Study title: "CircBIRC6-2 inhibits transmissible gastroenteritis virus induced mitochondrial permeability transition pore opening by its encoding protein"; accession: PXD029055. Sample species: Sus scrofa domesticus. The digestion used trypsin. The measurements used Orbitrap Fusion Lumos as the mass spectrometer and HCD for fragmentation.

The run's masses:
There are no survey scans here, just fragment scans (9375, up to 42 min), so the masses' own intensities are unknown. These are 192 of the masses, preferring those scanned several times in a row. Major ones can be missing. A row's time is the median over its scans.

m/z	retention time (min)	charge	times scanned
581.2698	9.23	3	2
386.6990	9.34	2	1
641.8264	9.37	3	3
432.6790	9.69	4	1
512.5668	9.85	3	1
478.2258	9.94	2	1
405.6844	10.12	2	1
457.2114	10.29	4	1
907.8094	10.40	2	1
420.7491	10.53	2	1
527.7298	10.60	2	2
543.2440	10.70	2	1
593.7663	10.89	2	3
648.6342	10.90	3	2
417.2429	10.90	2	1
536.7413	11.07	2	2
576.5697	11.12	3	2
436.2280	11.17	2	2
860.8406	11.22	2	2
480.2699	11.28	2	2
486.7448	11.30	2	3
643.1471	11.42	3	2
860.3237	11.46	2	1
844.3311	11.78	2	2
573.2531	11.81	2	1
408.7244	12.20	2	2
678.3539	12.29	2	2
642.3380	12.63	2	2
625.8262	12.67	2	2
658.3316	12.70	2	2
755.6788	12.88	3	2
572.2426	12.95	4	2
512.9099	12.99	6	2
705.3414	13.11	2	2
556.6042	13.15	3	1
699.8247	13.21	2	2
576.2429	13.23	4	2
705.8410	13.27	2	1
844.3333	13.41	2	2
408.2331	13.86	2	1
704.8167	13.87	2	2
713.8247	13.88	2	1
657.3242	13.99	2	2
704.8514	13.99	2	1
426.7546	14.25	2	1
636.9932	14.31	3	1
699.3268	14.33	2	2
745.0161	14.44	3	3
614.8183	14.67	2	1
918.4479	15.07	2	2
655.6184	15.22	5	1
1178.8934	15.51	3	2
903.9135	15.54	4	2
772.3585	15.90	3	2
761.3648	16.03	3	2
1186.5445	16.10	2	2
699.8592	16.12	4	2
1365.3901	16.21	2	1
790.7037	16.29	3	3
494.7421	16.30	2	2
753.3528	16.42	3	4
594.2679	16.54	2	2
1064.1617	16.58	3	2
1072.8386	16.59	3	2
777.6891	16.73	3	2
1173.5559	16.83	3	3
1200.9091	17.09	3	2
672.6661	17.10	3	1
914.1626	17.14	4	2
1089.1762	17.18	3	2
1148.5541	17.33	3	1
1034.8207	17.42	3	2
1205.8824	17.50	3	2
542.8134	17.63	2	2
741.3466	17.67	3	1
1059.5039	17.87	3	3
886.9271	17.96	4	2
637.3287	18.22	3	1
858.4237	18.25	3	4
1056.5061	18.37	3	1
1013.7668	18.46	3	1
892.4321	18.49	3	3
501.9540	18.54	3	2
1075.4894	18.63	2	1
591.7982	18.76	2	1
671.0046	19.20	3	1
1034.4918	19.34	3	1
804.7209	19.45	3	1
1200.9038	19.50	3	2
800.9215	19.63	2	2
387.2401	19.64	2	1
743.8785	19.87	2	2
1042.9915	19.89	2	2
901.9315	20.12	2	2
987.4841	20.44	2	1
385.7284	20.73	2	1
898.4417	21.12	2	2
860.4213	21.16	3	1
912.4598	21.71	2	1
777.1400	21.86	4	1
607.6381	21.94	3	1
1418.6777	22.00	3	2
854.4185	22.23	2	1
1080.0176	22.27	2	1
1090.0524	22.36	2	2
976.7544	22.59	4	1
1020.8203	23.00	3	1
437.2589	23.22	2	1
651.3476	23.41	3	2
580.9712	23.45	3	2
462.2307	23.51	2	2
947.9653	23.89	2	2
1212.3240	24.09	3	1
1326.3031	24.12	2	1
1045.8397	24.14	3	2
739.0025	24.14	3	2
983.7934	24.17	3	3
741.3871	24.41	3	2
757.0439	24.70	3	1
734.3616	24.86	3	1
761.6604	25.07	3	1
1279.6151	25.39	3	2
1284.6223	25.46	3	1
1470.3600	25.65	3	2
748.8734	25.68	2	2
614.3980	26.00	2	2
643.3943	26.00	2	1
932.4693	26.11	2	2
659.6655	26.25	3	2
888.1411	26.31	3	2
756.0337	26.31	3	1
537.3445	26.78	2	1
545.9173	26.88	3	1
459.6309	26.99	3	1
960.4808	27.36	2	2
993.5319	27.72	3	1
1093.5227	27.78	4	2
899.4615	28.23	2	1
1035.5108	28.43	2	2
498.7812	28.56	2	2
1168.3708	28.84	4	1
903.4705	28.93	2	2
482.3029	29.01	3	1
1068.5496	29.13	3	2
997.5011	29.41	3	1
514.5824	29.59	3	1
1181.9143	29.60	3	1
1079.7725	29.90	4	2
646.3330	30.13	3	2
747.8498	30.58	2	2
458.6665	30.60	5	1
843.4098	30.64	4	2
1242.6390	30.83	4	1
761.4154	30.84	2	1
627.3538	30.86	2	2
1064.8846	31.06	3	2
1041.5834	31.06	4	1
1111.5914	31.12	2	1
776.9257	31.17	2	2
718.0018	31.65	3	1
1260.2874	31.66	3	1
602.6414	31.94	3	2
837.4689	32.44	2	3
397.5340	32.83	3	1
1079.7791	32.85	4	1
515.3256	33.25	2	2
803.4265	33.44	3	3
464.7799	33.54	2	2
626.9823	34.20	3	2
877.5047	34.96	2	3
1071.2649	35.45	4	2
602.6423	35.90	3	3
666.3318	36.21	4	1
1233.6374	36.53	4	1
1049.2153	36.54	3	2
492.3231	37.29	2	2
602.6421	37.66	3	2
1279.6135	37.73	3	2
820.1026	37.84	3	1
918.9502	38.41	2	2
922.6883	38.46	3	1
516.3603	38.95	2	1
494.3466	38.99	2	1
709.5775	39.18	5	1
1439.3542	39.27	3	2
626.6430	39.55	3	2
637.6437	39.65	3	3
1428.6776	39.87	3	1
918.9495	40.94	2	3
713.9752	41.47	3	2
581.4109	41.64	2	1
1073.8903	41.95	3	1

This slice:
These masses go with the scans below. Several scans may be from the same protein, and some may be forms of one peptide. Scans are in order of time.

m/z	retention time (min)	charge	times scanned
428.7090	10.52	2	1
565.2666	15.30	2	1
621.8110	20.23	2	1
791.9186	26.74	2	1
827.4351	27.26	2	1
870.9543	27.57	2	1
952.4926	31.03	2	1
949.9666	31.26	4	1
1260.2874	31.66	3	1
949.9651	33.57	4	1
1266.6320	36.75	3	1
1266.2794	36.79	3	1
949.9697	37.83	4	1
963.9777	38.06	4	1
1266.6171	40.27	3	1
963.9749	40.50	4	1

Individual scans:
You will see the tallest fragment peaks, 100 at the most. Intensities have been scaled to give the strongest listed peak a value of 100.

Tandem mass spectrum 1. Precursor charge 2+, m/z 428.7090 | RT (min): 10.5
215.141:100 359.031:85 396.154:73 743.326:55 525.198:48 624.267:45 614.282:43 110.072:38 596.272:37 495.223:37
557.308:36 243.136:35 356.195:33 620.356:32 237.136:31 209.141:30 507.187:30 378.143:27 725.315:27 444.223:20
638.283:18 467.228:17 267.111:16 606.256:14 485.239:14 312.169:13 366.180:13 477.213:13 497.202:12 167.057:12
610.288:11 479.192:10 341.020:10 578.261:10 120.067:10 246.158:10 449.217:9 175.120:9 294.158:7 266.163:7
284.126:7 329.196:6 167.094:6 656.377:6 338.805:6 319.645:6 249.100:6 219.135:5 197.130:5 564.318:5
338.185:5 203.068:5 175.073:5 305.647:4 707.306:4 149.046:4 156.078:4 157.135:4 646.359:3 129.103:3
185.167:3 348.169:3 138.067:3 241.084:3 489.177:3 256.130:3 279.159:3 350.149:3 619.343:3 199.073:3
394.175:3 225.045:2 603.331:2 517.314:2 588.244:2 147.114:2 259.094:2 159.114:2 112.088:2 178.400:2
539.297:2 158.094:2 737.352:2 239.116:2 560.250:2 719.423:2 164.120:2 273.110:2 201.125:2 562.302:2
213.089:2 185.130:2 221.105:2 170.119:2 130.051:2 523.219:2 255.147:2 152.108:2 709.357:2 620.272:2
Top hit: LEEEHVT
Est. probability: 0.99
Fragment matches:
110.072	imm H
120.067	y(1)
201.125	y(2)-H2O
215.141	a(2)
219.135	y(2)
243.136	b(2)
319.645	b(5) 2+
338.185	y(3)-H2O
348.169	EHV-H2O internal
356.195	y(3)
366.180	EHV internal
378.143	EEH-H2O internal
396.154	EEH internal
467.228	y(4)-H2O
485.239	y(4)
495.223	EEHV internal
525.198	EEEH internal
596.272	y(5)-H2O
610.288	a(5)
614.282	y(5)
620.272	b(5)-H2O
638.283	b(5)
709.357	a(6)
725.315	y(6)-H2O
737.352	b(6)
743.326	y(6)

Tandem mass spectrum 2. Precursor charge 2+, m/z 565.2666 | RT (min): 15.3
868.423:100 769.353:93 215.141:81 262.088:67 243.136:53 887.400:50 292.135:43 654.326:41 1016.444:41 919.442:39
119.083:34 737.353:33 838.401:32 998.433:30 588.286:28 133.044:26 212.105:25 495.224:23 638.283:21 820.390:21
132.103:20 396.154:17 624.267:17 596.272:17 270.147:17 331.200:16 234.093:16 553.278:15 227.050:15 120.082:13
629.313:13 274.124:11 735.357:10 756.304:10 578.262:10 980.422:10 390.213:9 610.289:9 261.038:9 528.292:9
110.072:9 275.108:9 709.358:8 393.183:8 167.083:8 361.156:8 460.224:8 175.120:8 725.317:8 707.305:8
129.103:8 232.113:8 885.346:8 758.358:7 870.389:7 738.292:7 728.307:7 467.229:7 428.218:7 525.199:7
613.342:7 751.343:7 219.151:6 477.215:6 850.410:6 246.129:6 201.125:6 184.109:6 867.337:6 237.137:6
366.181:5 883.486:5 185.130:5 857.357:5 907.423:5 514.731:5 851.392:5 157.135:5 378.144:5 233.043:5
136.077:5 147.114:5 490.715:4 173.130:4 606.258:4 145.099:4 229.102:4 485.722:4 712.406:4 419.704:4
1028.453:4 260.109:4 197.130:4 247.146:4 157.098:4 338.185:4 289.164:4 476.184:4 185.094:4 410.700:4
Against scan 1, this peptide measures about 273.12 Da heavier. The peaks in common include scan 1's b(2), b(5) and b(6). Shifted by that mass: that scan's y(1) to 393.183 (y(3) here), y(3) to 629.313 (y(5) here), y(4) to 758.358 (y(6) here), y(5) to 887.400 (y(7) here), y(6) to 1016.444 (y(8) here).
Top hit: LEEEHVTC(+57.02)L
Est. probability: 0.99
Fragment matches:
110.072	imm H
132.103	y(1)
133.044	imm C(cam)
215.141	a(2)
243.136	b(2)
274.124	y(2)-H2O
292.135	y(2)
338.185	HVT internal
361.156	VTC(+57.02) internal
366.181	EHV internal
378.144	EEH-H2O internal
393.183	y(3)
396.154	EEH internal
410.700	b(7)-H2O 2+
419.704	b(7) 2+
467.229	EHVT internal
490.715	b(8)-H2O 2+
495.224	EEHV internal
525.199	EEEH internal
610.289	a(5)
629.313	y(5)
638.283	b(5)
709.358	a(6)
737.353	b(6)
758.358	y(6)
820.390	b(7)-H2O
838.401	b(7)
887.400	y(7)
980.422	b(8)-H2O
998.433	b(8)
1016.444	y(8)

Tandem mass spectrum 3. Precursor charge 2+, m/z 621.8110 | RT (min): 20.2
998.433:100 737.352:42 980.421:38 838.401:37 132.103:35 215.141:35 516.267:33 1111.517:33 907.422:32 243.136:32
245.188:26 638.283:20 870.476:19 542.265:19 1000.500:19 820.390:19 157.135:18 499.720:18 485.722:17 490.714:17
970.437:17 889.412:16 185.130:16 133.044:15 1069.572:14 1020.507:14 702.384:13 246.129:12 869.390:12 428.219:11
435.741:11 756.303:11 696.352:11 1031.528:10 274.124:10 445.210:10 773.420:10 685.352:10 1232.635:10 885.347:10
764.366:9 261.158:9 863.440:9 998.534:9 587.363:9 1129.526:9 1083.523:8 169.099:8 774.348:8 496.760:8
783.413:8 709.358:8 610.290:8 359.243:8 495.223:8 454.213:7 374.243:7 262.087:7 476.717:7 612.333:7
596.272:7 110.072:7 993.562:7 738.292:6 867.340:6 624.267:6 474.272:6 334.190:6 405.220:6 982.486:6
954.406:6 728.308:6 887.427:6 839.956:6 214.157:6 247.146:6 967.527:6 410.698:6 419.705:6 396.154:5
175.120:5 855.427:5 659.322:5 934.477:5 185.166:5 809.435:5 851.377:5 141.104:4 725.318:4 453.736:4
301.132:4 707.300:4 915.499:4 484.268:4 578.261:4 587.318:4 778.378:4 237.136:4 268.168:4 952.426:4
Relative to scan 2, this peptide measures about 113.09 Da heavier. Shared peaks include scan 2's b(2), b(5), b(6), b(7), b(7) 2+, b(8) and y(1). Moved by the same mass: scan 2's y(2) to 405.220 (y(3) here), y(8) to 1129.526 (y(9) here).
Top hit: LEEEHVTC(+57.02)LL
Est. probability: 0.99
Fragment matches:
110.072	imm H
132.103	y(1)
133.044	imm C(cam)
215.141	a(2)
237.136	HV internal
243.136	b(2)
245.188	y(2)
246.129	C(+57.02)L-CO internal
262.087	TC(+57.02) internal
274.124	C(+57.02)L internal
396.154	EEH internal
405.220	y(3)
410.698	b(7)-H2O 2+
419.705	b(7) 2+
490.714	b(8)-H2O 2+
495.223	EEHV internal
499.720	b(8) 2+
610.290	a(5)
638.283	b(5)
709.358	a(6)
737.352	b(6)
820.390	b(7)-H2O
838.401	b(7)
970.437	a(8)
980.421	b(8)-H2O
998.433	b(8)
1083.523	a(9)
1111.517	b(9)
1129.526	y(9)

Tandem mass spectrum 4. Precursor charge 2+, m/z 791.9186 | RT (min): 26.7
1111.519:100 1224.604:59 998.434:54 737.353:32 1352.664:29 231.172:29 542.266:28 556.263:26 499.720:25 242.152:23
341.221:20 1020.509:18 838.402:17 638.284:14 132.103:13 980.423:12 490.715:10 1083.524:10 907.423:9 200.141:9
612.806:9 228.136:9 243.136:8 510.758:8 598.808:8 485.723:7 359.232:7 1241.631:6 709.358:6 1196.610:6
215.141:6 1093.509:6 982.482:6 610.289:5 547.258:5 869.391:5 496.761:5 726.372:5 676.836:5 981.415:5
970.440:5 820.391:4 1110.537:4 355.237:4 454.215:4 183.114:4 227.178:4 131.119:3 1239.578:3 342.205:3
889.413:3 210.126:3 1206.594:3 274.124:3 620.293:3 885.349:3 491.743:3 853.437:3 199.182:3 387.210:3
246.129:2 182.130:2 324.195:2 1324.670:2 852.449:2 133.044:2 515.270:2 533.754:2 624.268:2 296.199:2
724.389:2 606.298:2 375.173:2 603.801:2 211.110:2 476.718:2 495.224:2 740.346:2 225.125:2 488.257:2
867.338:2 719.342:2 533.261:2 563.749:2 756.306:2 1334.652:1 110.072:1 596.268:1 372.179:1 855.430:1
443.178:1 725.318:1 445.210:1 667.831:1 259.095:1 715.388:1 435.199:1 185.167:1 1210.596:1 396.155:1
Relative to scan 3, this peptide measures about 340.22 Da heavier. Recurring here: that scan's b(2), b(5), b(6), b(7), b(8), b(8) 2+, b(9) and y(1).
Top hit: LEEEHVTC(+57.02)LLQVL
Est. probability: 0.99
Fragment matches:
110.072	imm H
132.103	y(1)
133.044	imm C(cam)
199.182	LL-CO internal
200.141	QV-CO internal
215.141	a(2)
225.125	b(2)-H2O
227.178	LL internal
228.136	QV internal
231.172	y(2)
242.152	LQ internal
243.136	b(2)
246.129	C(+57.02)L-CO internal
259.095	EE internal
274.124	C(+57.02)L internal
341.221	y(3)-H2O
342.205	y(3)-NH3
355.237	LLQ internal
359.232	y(3)
372.179	b(3)
375.173	TC(+57.02)L internal
387.210	C(+57.02)LL internal
396.155	EEH internal
488.257	TC(+57.02)LL internal
490.715	b(8)-H2O 2+
495.224	EEHV internal
499.720	b(8) 2+
515.270	C(+57.02)LLQ internal
547.258	b(9)-H2O 2+
556.263	b(9) 2+
603.801	b(10)-H2O 2+
610.289	a(5)
612.806	b(10) 2+
638.284	b(5)
667.831	b(11)-H2O 2+
676.836	b(11) 2+
709.358	a(6)
719.342	b(6)-H2O
726.372	b(12) 2+
737.353	b(6)
820.391	b(7)-H2O
838.402	b(7)
970.440	a(8)
980.423	b(8)-H2O
998.434	b(8)
1083.524	a(9)
1093.509	b(9)-H2O
1111.519	b(9)
1196.610	a(10)
1206.594	b(10)-H2O
1224.604	b(10)
1324.670	a(11)
1334.652	b(11)-H2O
1352.664	b(11)

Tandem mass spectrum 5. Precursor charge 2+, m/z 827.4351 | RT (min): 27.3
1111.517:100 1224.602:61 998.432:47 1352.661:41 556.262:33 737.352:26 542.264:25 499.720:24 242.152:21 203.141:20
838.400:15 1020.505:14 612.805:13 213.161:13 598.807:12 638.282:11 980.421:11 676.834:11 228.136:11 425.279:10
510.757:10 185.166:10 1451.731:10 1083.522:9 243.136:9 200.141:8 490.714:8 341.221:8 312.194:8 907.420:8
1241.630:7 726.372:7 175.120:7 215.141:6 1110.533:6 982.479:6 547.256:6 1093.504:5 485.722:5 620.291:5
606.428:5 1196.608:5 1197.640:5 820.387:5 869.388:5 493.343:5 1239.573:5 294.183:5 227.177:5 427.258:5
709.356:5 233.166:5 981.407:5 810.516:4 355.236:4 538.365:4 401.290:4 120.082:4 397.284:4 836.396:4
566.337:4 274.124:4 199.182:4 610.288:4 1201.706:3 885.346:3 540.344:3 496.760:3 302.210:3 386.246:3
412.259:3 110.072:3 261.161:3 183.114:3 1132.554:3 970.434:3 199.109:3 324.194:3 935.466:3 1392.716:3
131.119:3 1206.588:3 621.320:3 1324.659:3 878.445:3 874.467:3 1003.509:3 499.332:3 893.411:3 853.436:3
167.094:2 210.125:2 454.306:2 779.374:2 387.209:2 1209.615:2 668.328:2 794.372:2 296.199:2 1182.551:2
Relative to scan 4, this peptide measures about 71.03 Da heavier. The peaks in common include scan 4's b(8) 2+, b(9), b(9) 2+, b(10), b(10) 2+, b(11), b(11) 2+ and b(12) 2+. Shifted by that mass: scan 4's y(1) to 203.141 (y(2) here), y(2) to 302.210 (y(3) here).
Top hit: LEEEHVTC(+57.02)LLQVLA
Est. probability: 0.99
Fragment matches:
110.072	imm H
185.166	VL-CO internal
199.182	LL-CO internal
200.141	QV-CO internal
203.141	y(2)
213.161	VL internal
215.141	a(2)
227.177	LL internal
228.136	QV internal
242.152	LQ internal
243.136	b(2)
274.124	C(+57.02)L internal
302.210	y(3)
341.221	LQV internal
355.236	LLQ internal
387.209	C(+57.02)LL internal
412.259	y(4)-H2O
454.306	LLQV internal
490.714	b(8)-H2O 2+
499.720	b(8) 2+
547.256	b(9)-H2O 2+
556.262	b(9) 2+
610.288	a(5)
612.805	b(10) 2+
638.282	b(5)
668.328	b(11)-NH3 2+
676.834	b(11) 2+
709.356	a(6)
726.372	b(12) 2+
737.352	b(6)
820.387	b(7)-H2O
838.400	b(7)
970.434	a(8)
980.421	b(8)-H2O
998.432	b(8)
1083.522	a(9)
1093.504	b(9)-H2O
1111.517	b(9)
1196.608	a(10)
1206.588	b(10)-H2O
1224.602	b(10)
1324.659	a(11)
1352.661	b(11)
1451.731	b(12)

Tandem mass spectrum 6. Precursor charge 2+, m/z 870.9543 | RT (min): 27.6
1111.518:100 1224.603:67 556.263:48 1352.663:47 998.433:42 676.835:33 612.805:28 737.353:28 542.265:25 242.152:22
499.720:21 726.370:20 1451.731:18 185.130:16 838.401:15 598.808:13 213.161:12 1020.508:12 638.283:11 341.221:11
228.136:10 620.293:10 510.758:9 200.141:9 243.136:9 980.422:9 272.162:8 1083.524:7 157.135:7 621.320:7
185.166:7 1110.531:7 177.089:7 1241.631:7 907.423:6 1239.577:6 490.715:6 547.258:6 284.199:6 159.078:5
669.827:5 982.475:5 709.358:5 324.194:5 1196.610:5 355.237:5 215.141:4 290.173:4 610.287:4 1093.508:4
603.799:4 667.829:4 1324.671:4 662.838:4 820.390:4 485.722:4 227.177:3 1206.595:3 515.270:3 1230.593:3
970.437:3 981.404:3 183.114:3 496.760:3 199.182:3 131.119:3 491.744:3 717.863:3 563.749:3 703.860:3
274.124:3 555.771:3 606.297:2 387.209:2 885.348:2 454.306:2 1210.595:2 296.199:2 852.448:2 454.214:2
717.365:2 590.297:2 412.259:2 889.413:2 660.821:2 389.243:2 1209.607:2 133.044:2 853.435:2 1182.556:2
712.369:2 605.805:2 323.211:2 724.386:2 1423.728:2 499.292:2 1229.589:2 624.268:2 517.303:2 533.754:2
Compared with scan 5, the neutral mass is about 87.04 Da heavier. Shared peaks include that scan's b(9), b(9) 2+, b(10), b(10) 2+, b(11), b(11) 2+, b(12) and b(12) 2+. Shifted by that mass: scan 5's y(2) to 290.173 (y(3) here), y(3) to 389.243 (y(4) here).
Top hit: LEEEHVTC(+57.02)LLQVLAS
Est. probability: 0.99
Fragment matches:
133.044	imm C(cam)
157.135	LA-CO internal
159.078	y(2)-H2O
177.089	y(2)
185.130	LA internal
185.166	VL-CO internal
199.182	LL-CO internal
200.141	QV-CO internal
213.161	VL internal
215.141	a(2)
227.177	LL internal
228.136	QV internal
242.152	LQ internal
243.136	b(2)
272.162	y(3)-H2O
274.124	C(+57.02)L internal
284.199	VLA internal
290.173	y(3)
341.221	LQV internal
355.237	LLQ internal
387.209	C(+57.02)LL internal
389.243	y(4)
412.259	QVLA internal
454.306	LLQV internal
490.715	b(8)-H2O 2+
499.292	y(5)-H2O
499.720	b(8) 2+
515.270	C(+57.02)LLQ internal
517.303	y(5)
547.258	b(9)-H2O 2+
556.263	b(9) 2+
603.799	b(10)-H2O 2+
610.287	a(5)
612.805	b(10) 2+
638.283	b(5)
667.829	b(11)-H2O 2+
676.835	b(11) 2+
709.358	a(6)
717.365	b(12)-H2O 2+
717.863	b(12)-NH3 2+
726.370	b(12) 2+
737.353	b(6)
820.390	b(7)-H2O
838.401	b(7)
970.437	a(8)
980.422	b(8)-H2O
998.433	b(8)
1083.524	a(9)
1093.508	b(9)-H2O
1111.518	b(9)
1196.610	a(10)
1206.595	b(10)-H2O
1224.603	b(10)
1324.671	a(11)
1352.663	b(11)
1423.728	a(12)
1451.731	b(12)

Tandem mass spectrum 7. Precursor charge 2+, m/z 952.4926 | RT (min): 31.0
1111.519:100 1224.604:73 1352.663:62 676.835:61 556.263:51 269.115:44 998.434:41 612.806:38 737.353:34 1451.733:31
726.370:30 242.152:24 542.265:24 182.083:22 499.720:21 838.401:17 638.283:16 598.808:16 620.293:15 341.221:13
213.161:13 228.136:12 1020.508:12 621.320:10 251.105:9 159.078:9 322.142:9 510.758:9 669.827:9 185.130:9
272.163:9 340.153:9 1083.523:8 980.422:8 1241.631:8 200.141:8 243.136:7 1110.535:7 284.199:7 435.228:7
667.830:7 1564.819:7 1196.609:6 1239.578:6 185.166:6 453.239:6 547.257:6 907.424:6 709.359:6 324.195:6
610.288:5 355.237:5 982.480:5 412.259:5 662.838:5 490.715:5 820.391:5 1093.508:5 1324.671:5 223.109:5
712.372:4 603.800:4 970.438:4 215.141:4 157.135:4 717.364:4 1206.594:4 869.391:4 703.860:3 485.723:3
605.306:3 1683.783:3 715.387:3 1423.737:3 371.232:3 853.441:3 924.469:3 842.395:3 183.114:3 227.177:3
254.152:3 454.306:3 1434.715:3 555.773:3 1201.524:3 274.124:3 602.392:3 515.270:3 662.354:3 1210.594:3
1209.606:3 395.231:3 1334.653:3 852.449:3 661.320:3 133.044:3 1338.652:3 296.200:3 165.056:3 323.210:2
Against scan 6, this peptide measures about 163.08 Da heavier. Shared peaks include that scan's b(9), b(9) 2+, b(10), b(10) 2+, b(11), b(11) 2+, b(12) and b(12) 2+. Moved by the same mass: that scan's y(3) to 453.239 (y(4) here).
Top hit: LEEEHVTC(+57.02)LLQVLASY
Est. probability: 0.90
Fragment matches:
133.044	imm C(cam)
157.135	LA-CO internal
159.078	AS internal
182.083	y(1)
185.130	LA internal
185.166	VL-CO internal
200.141	QV-CO internal
213.161	VL internal
215.141	a(2)
227.177	LL internal
228.136	QV internal
242.152	LQ internal
243.136	b(2)
251.105	y(2)-H2O
254.152	LAS-H2O internal
269.115	y(2)
272.163	LAS internal
274.124	C(+57.02)L internal
284.199	VLA internal
322.142	y(3)-H2O
340.153	y(3)
341.221	LQV internal
355.237	LLQ internal
371.232	VLAS internal
412.259	QVLA internal
435.228	y(4)-H2O
453.239	y(4)
454.306	LLQV internal
490.715	b(8)-H2O 2+
499.720	b(8) 2+
515.270	C(+57.02)LLQ internal
547.257	b(9)-H2O 2+
556.263	b(9) 2+
603.800	b(10)-H2O 2+
610.288	a(5)
612.806	b(10) 2+
638.283	b(5)
662.354	y(6)-H2O
667.830	b(11)-H2O 2+
676.835	b(11) 2+
709.359	a(6)
717.364	b(12)-H2O 2+
726.370	b(12) 2+
737.353	b(6)
820.391	b(7)-H2O
838.401	b(7)
853.441	b(15)-NH3 2+
970.438	a(8)
980.422	b(8)-H2O
998.434	b(8)
1083.523	a(9)
1093.508	b(9)-H2O
1111.519	b(9)
1196.609	a(10)
1206.594	b(10)-H2O
1224.604	b(10)
1324.671	a(11)
1334.653	b(11)-H2O
1352.663	b(11)
1423.737	a(12)
1434.715	b(12)-NH3
1451.733	b(12)
1564.819	b(13)

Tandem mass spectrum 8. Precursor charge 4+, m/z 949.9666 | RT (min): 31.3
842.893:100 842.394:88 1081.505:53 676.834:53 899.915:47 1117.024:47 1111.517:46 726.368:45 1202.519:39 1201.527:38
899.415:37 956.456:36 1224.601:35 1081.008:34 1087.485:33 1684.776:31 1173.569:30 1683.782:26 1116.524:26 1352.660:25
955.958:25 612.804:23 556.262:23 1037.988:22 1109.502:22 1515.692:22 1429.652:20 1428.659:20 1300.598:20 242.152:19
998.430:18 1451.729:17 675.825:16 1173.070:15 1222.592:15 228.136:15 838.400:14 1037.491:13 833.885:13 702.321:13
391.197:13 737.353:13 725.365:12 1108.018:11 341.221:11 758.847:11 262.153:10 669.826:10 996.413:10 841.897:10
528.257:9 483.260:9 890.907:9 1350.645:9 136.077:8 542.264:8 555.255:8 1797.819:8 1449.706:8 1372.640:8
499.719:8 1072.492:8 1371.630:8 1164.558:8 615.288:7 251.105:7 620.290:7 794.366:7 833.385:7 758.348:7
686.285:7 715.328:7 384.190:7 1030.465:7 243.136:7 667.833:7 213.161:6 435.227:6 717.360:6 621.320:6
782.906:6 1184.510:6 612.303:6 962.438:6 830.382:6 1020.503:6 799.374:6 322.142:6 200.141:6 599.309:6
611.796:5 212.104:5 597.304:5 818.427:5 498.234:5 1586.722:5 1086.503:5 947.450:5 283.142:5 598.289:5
Top hit: LEEEHVTC(+57.02)LLQVLASYINPASGAVNGEAQSSHESR via the M+1 peak
Est. probability: 0.90
Fragment matches:
136.077	imm Y
200.141	QV-CO internal
212.104	NP internal
213.161	VL internal
228.136	QV internal
242.152	LQ internal
243.136	b(2)
251.105	SY internal
262.153	y(2)
283.142	NPA internal
322.142	ASY internal
341.221	LQV internal
384.190	PASGA internal
391.197	y(3)
435.227	LASY internal
483.260	PASGAV internal
499.719	b(8) 2+
528.257	y(4)
556.262	b(9) 2+
612.804	b(10) 2+
615.288	y(5)
667.833	b(11)-H2O 2+
676.834	b(11) 2+
702.321	y(6)
717.360	b(12)-H2O 2+
726.368	b(12) 2+
737.353	b(6)
758.348	y(15) 2+
758.847	y(15) 2+ 13C
782.906	b(13) 2+
818.427	b(14) 2+
830.382	y(7)
833.385	y(17)-H2O 2+
833.885	y(17)-NH3 2+
838.400	b(7)
842.394	y(17) 2+
842.893	y(17) 2+ 13C
890.907	y(18)-NH3 2+
899.415	y(18) 2+
899.915	y(18) 2+ 13C
947.450	y(19)-NH3 2+
955.958	y(19) 2+
956.456	y(19) 2+ 13C
998.430	b(8)
1020.503	y(29) 3+
1030.465	y(9)
1037.491	y(20) 2+
1037.988	y(20) 2+ 13C
1072.492	y(21)-NH3 2+
1081.008	y(21) 2+
1081.505	y(21) 2+ 13C
1087.485	y(10)
1108.018	y(22)-NH3 2+
1111.517	b(9)
1116.524	y(22) 2+
1117.024	y(22) 2+ 13C
1164.558	y(23)-NH3 2+
1173.070	y(23) 2+
1173.569	y(23) 2+ 13C
1184.510	y(11)-NH3
1201.527	y(11)
1222.592	y(24) 2+
1224.601	b(10)
1300.598	y(12)
1352.660	b(11)
1371.630	y(13)
1372.640	y(13) 13C
1428.659	y(14)
1429.652	y(14) 13C
1451.729	b(12)
1515.692	y(15)
1586.722	y(16)
1683.782	y(17)
1684.776	y(17) 13C
1797.819	y(18)

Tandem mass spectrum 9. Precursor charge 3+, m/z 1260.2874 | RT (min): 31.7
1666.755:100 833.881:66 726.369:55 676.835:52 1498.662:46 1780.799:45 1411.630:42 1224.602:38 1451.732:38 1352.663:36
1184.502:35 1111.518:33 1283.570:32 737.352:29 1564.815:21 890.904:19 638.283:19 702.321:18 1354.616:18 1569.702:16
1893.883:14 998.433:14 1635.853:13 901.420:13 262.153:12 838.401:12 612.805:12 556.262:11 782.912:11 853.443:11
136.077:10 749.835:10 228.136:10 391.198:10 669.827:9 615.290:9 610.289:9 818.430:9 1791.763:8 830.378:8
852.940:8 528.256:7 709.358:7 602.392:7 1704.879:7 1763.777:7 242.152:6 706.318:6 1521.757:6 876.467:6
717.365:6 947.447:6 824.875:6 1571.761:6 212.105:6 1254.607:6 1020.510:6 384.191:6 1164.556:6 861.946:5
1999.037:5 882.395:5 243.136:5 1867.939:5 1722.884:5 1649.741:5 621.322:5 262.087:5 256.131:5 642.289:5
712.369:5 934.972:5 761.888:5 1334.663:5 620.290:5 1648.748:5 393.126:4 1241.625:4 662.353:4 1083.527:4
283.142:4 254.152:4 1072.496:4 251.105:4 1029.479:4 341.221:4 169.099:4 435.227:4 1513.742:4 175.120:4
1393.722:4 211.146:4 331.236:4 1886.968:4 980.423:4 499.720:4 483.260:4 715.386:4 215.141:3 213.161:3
Relative to scan 7, this peptide measures about 1874.87 Da heavier. Recurring here: that scan's b(9) 2+, b(10), b(10) 2+, b(11), b(11) 2+, b(12), b(12) 2+ and b(13).
Top hit: LEEEHVTC(+57.02)LLQVLASYINPASGAVN(-17.03)GEAQSSHESR
Est. probability: 0.70
Fragment matches:
136.077	imm Y
169.099	PA internal
175.120	y(1)
212.105	NP internal
213.161	VL internal
215.141	a(2)
228.136	QV internal
242.152	LQ internal
243.136	b(2)
251.105	SY internal
256.131	PAS internal
262.087	TC(+57.02) internal
262.153	y(2)
283.142	NPA internal
341.221	LQV internal
384.191	PASGA internal
391.198	y(3)
435.227	LASY internal
483.260	PASGAV internal
499.720	b(8) 2+
528.256	y(4)
556.262	b(9) 2+
610.289	a(5)
612.805	b(10) 2+
615.290	y(5)
638.283	b(5)
642.289	y(12) 2+
676.835	b(11) 2+
702.321	y(6)
706.318	y(14) 2+
709.358	a(6)
717.365	b(12)-H2O 2+
726.369	b(12) 2+
737.352	b(6)
749.835	y(15) 2+
782.912	b(13) 2+
818.430	b(14) 2+
824.875	y(17)-H2O 2+
830.378	y(7)
833.881	y(17) 2+
838.401	b(7)
852.940	b(15)-H2O 2+
853.443	b(15)-H2O 2+ 13C
861.946	b(15) 2+
882.395	y(18)-NH3 2+
890.904	y(18) 2+
901.420	y(8)
934.972	b(16)-NH3 2+
947.447	y(19) 2+
980.423	b(8)-H2O
998.433	b(8)
1072.496	y(21) 2+
1083.527	a(9)
1111.518	b(9)
1164.556	y(23) 2+
1184.502	y(11)
1224.602	b(10)
1254.607	precursor-NH3 3+
1283.570	y(12)
1334.663	y(26) 2+
1352.663	b(11)
1354.616	y(13)
1411.630	y(14)
1451.732	b(12)
1498.662	y(15)
1521.757	y(29) 2+
1564.815	b(13)
1569.702	y(16)
1635.853	b(14)
1648.748	y(17)-H2O
1649.741	y(17)-NH3
1666.755	y(17)
1704.879	b(15)-H2O
1722.884	b(15)
1763.777	y(18)-NH3
1780.799	y(18)
1867.939	b(16)-H2O
1893.883	y(19)
1999.037	b(17)

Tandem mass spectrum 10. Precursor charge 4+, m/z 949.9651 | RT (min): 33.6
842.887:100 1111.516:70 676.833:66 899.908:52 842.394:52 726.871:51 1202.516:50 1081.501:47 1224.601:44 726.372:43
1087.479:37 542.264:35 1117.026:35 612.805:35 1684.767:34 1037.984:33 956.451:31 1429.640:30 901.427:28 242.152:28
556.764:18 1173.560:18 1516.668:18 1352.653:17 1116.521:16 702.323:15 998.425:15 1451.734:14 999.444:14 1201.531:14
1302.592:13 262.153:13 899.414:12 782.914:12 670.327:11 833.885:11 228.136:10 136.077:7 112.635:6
Against scan 7, this peptide measures about 1892.86 Da heavier. Shared peaks include scan 7's b(8), b(9), b(10), b(10) 2+, b(11), b(11) 2+, b(12) and b(12) 2+.
Top hit: LEEEHVTC(+57.02)LLQVLASYINPASGAVN(+0.98)GEAQSSHESR
Est. probability: 0.95
Fragment matches:
136.077	imm Y
228.136	QV internal
242.152	LQ internal
262.153	y(2)
612.805	b(10) 2+
676.833	b(11) 2+
702.323	y(6)
726.372	b(12) 2+
726.871	b(12) 2+ 13C
782.914	b(13) 2+
833.885	y(17)-H2O 2+
842.887	y(17) 2+
899.908	y(18) 2+
901.427	y(8)
956.451	y(19) 2+
998.425	b(8)
1037.984	y(20) 2+
1081.501	y(21) 2+
1087.479	y(10)
1111.516	b(9)
1117.026	y(22) 2+
1173.560	y(23) 2+
1202.516	y(11)
1224.601	b(10)
1352.653	b(11)
1429.640	y(14)
1451.734	b(12)
1516.668	y(15)
1684.767	y(17)

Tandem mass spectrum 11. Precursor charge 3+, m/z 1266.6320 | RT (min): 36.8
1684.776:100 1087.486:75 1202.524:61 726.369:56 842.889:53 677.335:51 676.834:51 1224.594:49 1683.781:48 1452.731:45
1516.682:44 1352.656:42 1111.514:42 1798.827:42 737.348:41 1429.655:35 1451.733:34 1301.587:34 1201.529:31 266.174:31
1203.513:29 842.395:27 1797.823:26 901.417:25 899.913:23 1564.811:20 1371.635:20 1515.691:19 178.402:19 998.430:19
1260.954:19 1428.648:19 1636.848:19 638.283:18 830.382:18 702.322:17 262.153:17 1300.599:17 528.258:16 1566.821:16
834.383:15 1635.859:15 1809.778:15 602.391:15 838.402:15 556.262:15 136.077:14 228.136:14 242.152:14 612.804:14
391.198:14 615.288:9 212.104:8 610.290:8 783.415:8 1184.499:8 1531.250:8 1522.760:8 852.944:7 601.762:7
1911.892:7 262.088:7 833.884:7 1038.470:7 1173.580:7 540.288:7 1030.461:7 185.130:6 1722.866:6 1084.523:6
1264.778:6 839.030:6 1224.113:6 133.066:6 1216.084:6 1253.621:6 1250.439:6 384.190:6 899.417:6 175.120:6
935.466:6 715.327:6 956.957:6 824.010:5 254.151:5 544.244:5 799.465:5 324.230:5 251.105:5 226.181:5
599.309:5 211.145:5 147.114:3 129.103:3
Top hit: LEEEHVTC(+57.02)LLQVLASYINPASGAVNGEAQSSHESR via the M+2 peak
Est. probability: 0.90
Could also be: LEEEHVTC(+57.02)LLQVLASYIN(+0.98)PASGAVNGEAQSSHESR via the M+1 peak (0.05)
The extra dalton could be deamidation or an isotope peak.
Fragment matches for the first candidate:
136.077	imm Y
175.120	y(1)
185.130	LA internal
212.104	NP internal
228.136	QV internal
242.152	LQ internal
251.105	SY internal
262.088	TC(+57.02) internal
262.153	y(2)
384.190	PASGA internal
391.198	y(3)
528.258	y(4)
544.244	y(10) 2+
556.262	b(9) 2+
610.290	a(5)
612.804	b(10) 2+
615.288	y(5)
638.283	b(5)
676.834	b(11) 2+
677.335	b(11) 2+ 13C
702.322	y(6)
726.369	b(12) 2+
737.348	b(6)
830.382	y(7)
833.884	y(17)-NH3 2+
834.383	y(17)-NH3 2+ 13C
838.402	b(7)
842.395	y(17) 2+
842.889	y(17) 2+ 13C
852.944	b(15)-H2O 2+
899.417	y(18) 2+
899.913	y(18) 2+ 13C
901.417	y(8)
998.430	b(8)
1030.461	y(9)
1087.486	y(10)
1111.514	b(9)
1184.499	y(11)-NH3
1201.529	y(11)
1202.524	y(11) 13C
1224.594	b(10)
1300.599	y(12)
1352.656	b(11)
1371.635	y(13)
1428.648	y(14)
1429.655	y(14) 13C
1451.733	b(12)
1452.731	b(12) 13C
1515.691	y(15)
1516.682	y(15) 13C
1564.811	b(13)
1635.859	b(14)
1683.781	y(17)
1684.776	y(17) 13C
1797.823	y(18)
1798.827	y(18) 13C

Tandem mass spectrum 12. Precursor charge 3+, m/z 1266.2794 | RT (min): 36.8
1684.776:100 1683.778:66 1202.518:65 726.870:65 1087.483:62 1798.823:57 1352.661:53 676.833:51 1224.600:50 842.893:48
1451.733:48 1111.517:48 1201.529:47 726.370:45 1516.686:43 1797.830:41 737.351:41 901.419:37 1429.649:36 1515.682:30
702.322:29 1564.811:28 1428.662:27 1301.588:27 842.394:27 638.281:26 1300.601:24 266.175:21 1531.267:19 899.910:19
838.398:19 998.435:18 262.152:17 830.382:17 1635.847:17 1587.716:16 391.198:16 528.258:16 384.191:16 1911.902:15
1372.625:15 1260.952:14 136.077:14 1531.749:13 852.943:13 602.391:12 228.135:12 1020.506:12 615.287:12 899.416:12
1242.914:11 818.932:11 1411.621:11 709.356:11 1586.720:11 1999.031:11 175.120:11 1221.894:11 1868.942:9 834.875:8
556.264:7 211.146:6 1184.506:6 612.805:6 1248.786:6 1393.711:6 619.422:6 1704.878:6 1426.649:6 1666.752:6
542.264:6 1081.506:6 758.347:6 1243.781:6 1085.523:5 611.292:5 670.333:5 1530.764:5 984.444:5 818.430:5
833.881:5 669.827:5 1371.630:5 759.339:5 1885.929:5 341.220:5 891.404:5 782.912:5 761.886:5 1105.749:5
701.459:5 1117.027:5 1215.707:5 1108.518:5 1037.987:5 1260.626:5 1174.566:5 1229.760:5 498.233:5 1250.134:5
Same neutral mass as scan 10, at another charge, but 3 min later. A modification may sit on another residue here, which would move the fragments between the two sites. The peaks in common include scan 10's y(2), y(6), y(8), y(10), y(18) 2+, y(20) 2+, y(21) 2+ and y(22) 2+.
Top hit: LEEEHVTC(+57.02)LLQVLASYIN(+0.98)PASGAVNGEAQSSHESR
Est. probability: 0.65
Could also be: LEEEHVTC(+57.02)LLQVLASYINPASGAVN(+0.98)GEAQSSHESR (0.15)
Localization is not certain.
Fragment matches for the first candidate:
136.077	imm Y
175.120	y(1)
228.135	QV internal
262.152	y(2)
341.220	LQV internal
384.191	PASGA internal
391.198	y(3)
528.258	y(4)
556.264	b(9) 2+
612.805	b(10) 2+
615.287	y(5)
638.281	b(5)
676.833	b(11) 2+
702.322	y(6)
709.356	a(6)
726.370	b(12) 2+
726.870	b(12) 2+ 13C
737.351	b(6)
758.347	y(15) 2+
782.912	b(13) 2+
818.430	b(14) 2+
830.382	y(7)
833.881	y(17)-NH3 2+
838.398	b(7)
842.394	y(17) 2+
842.893	y(17) 2+ 13C
852.943	b(15)-H2O 2+
891.404	y(18)-NH3 2+
899.910	y(18) 2+
901.419	y(8)
998.435	b(8)
1037.987	y(20) 2+
1081.506	y(21) 2+
1087.483	y(10)
1108.518	y(22)-NH3 2+
1111.517	b(9)
1117.027	y(22) 2+
1184.506	y(11)-NH3
1201.529	y(11)
1224.600	b(10)
1300.601	y(12)
1352.661	b(11)
1371.630	y(13)
1411.621	y(14)-NH3
1428.662	y(14)
1451.733	b(12)
1515.682	y(15)
1516.686	y(15) 13C
1530.764	y(29) 2+
1531.267	y(29) 2+ 13C
1564.811	b(13)
1586.720	y(16)
1587.716	y(16) 13C
1635.847	b(14)
1666.752	y(17)-NH3
1683.778	y(17)
1684.776	y(17) 13C
1704.878	b(15)-H2O
1798.823	y(18)
1868.942	b(16)-NH3
1885.929	b(16)
1911.902	y(19)
1999.031	b(17)

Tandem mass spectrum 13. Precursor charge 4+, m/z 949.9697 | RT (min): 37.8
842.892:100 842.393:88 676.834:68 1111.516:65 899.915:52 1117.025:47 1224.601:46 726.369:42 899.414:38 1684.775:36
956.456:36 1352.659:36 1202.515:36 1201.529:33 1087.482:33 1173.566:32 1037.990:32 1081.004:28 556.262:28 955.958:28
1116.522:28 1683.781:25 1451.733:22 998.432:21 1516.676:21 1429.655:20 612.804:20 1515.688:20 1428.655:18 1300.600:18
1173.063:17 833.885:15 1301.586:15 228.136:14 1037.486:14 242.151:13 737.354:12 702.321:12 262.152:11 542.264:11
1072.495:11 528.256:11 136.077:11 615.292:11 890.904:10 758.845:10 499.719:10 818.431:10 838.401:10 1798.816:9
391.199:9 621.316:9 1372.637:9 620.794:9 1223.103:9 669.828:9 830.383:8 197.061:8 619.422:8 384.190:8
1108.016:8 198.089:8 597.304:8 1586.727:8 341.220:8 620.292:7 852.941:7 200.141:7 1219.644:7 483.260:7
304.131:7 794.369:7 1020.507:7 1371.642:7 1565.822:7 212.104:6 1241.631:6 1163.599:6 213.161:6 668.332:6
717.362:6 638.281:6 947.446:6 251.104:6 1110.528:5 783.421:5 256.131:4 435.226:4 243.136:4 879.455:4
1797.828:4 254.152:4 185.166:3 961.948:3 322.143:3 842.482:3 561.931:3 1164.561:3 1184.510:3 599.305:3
Top hit: LEEEHVTC(+57.02)LLQVLASYINPASGAVNGEAQSSHESR via the M+1 peak
Est. probability: 0.99
Fragment matches:
136.077	imm Y
185.166	VL-CO internal
200.141	QV-CO internal
212.104	NP internal
213.161	VL internal
228.136	QV internal
242.151	LQ internal
243.136	b(2)
251.104	SY internal
256.131	PAS internal
262.152	y(2)
304.131	ASY-H2O internal
322.143	ASY internal
341.220	LQV internal
384.190	PASGA internal
391.199	y(3)
435.226	LASY internal
483.260	PASGAV internal
499.719	b(8) 2+
528.256	y(4)
556.262	b(9) 2+
561.931	y(17) 3+
612.804	b(10) 2+
615.292	y(5)
638.281	b(5)
676.834	b(11) 2+
702.321	y(6)
717.362	b(12)-H2O 2+
726.369	b(12) 2+
737.354	b(6)
818.431	b(14) 2+
830.383	y(7)
833.885	y(17)-NH3 2+
838.401	b(7)
842.393	y(17) 2+
842.892	y(17) 2+ 13C
852.941	b(15)-H2O 2+
890.904	y(18)-NH3 2+
899.414	y(18) 2+
899.915	y(18) 2+ 13C
947.446	y(19)-NH3 2+
955.958	y(19) 2+
956.456	y(19) 2+ 13C
998.432	b(8)
1020.507	y(29) 3+
1037.486	y(20) 2+
1037.990	y(20) 2+ 13C
1072.495	y(21)-NH3 2+
1081.004	y(21) 2+
1087.482	y(10)
1108.016	y(22)-NH3 2+
1111.516	b(9)
1116.522	y(22) 2+
1117.025	y(22) 2+ 13C
1164.561	y(23)-NH3 2+
1173.063	y(23) 2+
1173.566	y(23) 2+ 13C
1184.510	y(11)-NH3
1201.529	y(11)
1224.601	b(10)
1300.600	y(12)
1352.659	b(11)
1371.642	y(13)
1372.637	y(13) 13C
1428.655	y(14)
1429.655	y(14) 13C
1451.733	b(12)
1515.688	y(15)
1586.727	y(16)
1683.781	y(17)
1684.775	y(17) 13C
1797.828	y(18)

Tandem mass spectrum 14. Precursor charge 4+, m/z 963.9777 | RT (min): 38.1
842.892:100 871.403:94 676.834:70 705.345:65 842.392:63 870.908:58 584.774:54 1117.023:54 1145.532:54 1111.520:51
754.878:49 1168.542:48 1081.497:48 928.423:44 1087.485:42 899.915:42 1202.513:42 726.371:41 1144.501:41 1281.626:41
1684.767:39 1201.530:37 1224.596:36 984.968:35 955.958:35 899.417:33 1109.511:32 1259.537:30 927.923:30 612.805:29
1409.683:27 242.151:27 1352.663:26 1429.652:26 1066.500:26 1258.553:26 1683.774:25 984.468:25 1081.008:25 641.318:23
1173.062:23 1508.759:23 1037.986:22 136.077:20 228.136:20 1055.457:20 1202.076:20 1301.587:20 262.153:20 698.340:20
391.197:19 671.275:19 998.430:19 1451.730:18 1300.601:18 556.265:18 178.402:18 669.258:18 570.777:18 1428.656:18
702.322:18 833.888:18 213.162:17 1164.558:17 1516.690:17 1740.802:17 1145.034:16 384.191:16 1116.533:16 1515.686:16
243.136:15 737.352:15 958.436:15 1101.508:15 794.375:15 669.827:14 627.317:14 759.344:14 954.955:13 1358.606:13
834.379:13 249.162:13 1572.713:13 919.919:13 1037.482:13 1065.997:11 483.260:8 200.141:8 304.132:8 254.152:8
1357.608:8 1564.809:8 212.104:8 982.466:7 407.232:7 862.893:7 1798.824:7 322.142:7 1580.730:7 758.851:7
Top hit: unassigned

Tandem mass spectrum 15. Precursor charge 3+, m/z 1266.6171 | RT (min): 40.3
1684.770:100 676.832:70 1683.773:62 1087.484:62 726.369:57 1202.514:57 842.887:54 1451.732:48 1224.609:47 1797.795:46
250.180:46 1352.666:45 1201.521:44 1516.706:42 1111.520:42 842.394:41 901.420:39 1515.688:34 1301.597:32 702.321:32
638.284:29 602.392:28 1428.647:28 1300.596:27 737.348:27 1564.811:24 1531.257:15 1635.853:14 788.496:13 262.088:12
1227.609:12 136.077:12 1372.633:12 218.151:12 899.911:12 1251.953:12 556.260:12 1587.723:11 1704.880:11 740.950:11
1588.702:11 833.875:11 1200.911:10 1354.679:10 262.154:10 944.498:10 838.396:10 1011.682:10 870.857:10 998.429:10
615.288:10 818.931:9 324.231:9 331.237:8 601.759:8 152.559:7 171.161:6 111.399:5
Top hit: LEEEHVTC(+57.02)LLQVLASYIN(+0.98)PASGAVNGEAQSSHESR via the M+1 peak
Est. probability: 0.80
Could also be: LEEEHVTC(+57.02)LLQVLASYINPASGAVNGEAQSSHESR via the M+2 peak (0.05)
The extra dalton could be deamidation or an isotope peak.
Fragment matches for the first candidate:
136.077	imm Y
262.088	TC(+57.02) internal
262.154	y(2)
556.260	b(9) 2+
615.288	y(5)
638.284	b(5)
676.832	b(11) 2+
702.321	y(6)
726.369	b(12) 2+
737.348	b(6)
833.875	y(17)-NH3 2+
838.396	b(7)
842.394	y(17) 2+
899.911	y(18) 2+
901.420	y(8)
998.429	b(8)
1087.484	y(10)
1111.520	b(9)
1201.521	y(11)
1202.514	y(11) 13C
1224.609	b(10)
1300.596	y(12)
1301.597	y(12) 13C
1352.666	b(11)
1428.647	y(14)
1451.732	b(12)
1515.688	y(15)
1564.811	b(13)
1635.853	b(14)
1683.773	y(17)
1684.770	y(17) 13C
1704.880	b(15)-H2O

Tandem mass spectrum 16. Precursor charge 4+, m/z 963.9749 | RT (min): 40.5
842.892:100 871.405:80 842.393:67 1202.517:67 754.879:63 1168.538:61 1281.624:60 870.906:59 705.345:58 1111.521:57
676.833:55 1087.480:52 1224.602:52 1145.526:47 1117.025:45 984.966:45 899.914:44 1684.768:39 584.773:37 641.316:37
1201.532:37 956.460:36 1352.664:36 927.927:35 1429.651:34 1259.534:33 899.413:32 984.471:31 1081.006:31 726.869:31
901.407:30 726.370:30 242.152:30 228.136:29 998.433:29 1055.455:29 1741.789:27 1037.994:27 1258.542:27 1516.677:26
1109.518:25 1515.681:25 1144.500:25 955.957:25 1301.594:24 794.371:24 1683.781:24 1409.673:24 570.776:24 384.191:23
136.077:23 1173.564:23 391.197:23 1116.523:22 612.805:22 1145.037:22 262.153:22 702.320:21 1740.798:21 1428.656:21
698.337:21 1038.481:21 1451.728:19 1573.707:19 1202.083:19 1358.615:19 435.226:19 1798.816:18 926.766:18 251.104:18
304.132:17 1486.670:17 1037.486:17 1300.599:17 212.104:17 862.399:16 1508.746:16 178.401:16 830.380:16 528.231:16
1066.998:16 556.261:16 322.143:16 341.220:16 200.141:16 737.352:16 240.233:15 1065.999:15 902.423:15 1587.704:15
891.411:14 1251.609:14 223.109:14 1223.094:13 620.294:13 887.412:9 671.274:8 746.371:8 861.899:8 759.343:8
Top hit: LEEEH(+57.02)VTC(+57.02)LLQVLASYINPASGAVNGEAQSSHESR
Est. probability: 0.25
Could also be: LEE(+57.02)EHVTC(+57.02)LLQVLASYINPASGAVNGEAQSSHESR (0.15); LEEE(+57.02)HVTC(+57.02)LLQVLASYINPASGAVNGEAQSSHESR (0.15); LE(+57.02)EEHVTC(+57.02)LLQVLASYINPASGAVNGEAQSSHESR (0.15)
Localization is not certain.
Fragment matches for the first candidate:
136.077	imm Y
228.136	GAV internal
262.153	y(2)
304.132	ASY-H2O internal
322.143	ASY internal
341.220	LQV internal
384.191	PASGA internal
391.197	y(3)
435.226	LASY internal
528.231	b(8) 2+
584.773	b(9) 2+
641.316	b(10) 2+
702.320	y(6)
705.345	b(11) 2+
746.371	b(12)-NH3 2+
754.879	b(12) 2+
794.371	b(6)
830.380	y(7)
842.393	y(17) 2+
842.892	y(17) 2+ 13C
899.413	y(18) 2+
899.914	y(18) 2+ 13C
955.957	y(19) 2+
956.460	y(19) 2+ 13C
1037.486	y(20) 2+
1037.994	y(20) 2+ 13C
1055.455	b(8)
1081.006	y(21) 2+
1087.480	y(10)
1116.523	y(22) 2+
1117.025	y(22) 2+ 13C
1168.538	b(9)
1201.532	y(11)
1281.624	b(10)
1300.599	y(12)
1301.594	y(12) 13C
1409.673	b(11)
1428.656	y(14)
1429.651	y(14) 13C
1508.746	b(12)
1515.681	y(15)
1516.677	y(15) 13C
1683.781	y(17)

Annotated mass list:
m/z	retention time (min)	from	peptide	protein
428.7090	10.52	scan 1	LEEEHVT	Dual E2 ubiquitin-conjugating enzyme/E3 ubiquitin-protein ligase BIRC6 (A0A4X1TAP8)
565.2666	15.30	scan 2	LEEEHVTC(+57.02)L	Dual E2 ubiquitin-conjugating enzyme/E3 ubiquitin-protein ligase BIRC6 (A0A4X1TAP8)
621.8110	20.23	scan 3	LEEEHVTC(+57.02)LL	Dual E2 ubiquitin-conjugating enzyme/E3 ubiquitin-protein ligase BIRC6 (A0A4X1TAP8)
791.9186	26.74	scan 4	LEEEHVTC(+57.02)LLQVL	Dual E2 ubiquitin-conjugating enzyme/E3 ubiquitin-protein ligase BIRC6 (A0A4X1TAP8)
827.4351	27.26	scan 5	LEEEHVTC(+57.02)LLQVLA	Dual E2 ubiquitin-conjugating enzyme/E3 ubiquitin-protein ligase BIRC6 (A0A4X1TAP8)
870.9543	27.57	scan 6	LEEEHVTC(+57.02)LLQVLAS	Dual E2 ubiquitin-conjugating enzyme/E3 ubiquitin-protein ligase BIRC6 (A0A4X1TAP8)
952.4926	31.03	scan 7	LEEEHVTC(+57.02)LLQVLASY	Dual E2 ubiquitin-conjugating enzyme/E3 ubiquitin-protein ligase BIRC6 (A0A4X1TAP8)
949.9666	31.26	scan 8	LEEEHVTC(+57.02)LLQVLASYINPASGAVNGEAQSSHESR via the M+1 peak	Dual E2 ubiquitin-conjugating enzyme/E3 ubiquitin-protein ligase BIRC6 (A0A4X1TAP8)
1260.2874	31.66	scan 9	LEEEHVTC(+57.02)LLQVLASYINPASGAVN(-17.03)GEAQSSHESR (uncertain)	Dual E2 ubiquitin-conjugating enzyme/E3 ubiquitin-protein ligase BIRC6 (A0A4X1TAP8), if the peptide is right
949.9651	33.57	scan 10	LEEEHVTC(+57.02)LLQVLASYINPASGAVN(+0.98)GEAQSSHESR	Dual E2 ubiquitin-conjugating enzyme/E3 ubiquitin-protein ligase BIRC6 (A0A4X1TAP8)
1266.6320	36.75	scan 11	LEEEHVTC(+57.02)LLQVLASYINPASGAVNGEAQSSHESR via the M+2 peak	Dual E2 ubiquitin-conjugating enzyme/E3 ubiquitin-protein ligase BIRC6 (A0A4X1TAP8)
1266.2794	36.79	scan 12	LEEEHVTC(+57.02)LLQVLASYIN(+0.98)PASGAVNGEAQSSHESR (uncertain)	Dual E2 ubiquitin-conjugating enzyme/E3 ubiquitin-protein ligase BIRC6 (A0A4X1TAP8), if the peptide is right
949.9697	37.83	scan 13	LEEEHVTC(+57.02)LLQVLASYINPASGAVNGEAQSSHESR via the M+1 peak	Dual E2 ubiquitin-conjugating enzyme/E3 ubiquitin-protein ligase BIRC6 (A0A4X1TAP8)
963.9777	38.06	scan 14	unknown	-
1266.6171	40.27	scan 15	LEEEHVTC(+57.02)LLQVLASYIN(+0.98)PASGAVNGEAQSSHESR via the M+1 peak (uncertain)	Dual E2 ubiquitin-conjugating enzyme/E3 ubiquitin-protein ligase BIRC6 (A0A4X1TAP8)
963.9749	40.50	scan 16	LEEEH(+57.02)VTC(+57.02)LLQVLASYINPASGAVNGEAQSSHESR (only a guess)	Dual E2 ubiquitin-conjugating enzyme/E3 ubiquitin-protein ligase BIRC6 (A0A4X1TAP8), if the peptide is right

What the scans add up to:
- Scans 1, 2, 3, 4, 5, 6, 7, 8, 10, 11, 13 and 15: 8 peptides of Dual E2 ubiquitin-conjugating enzyme/E3 ubiquitin-protein ligase BIRC6 (A0A4X1TAP8). These scans cover residues 4346-4380 of its 4888 residues. Scans 9, 12 and 16 may belong here too.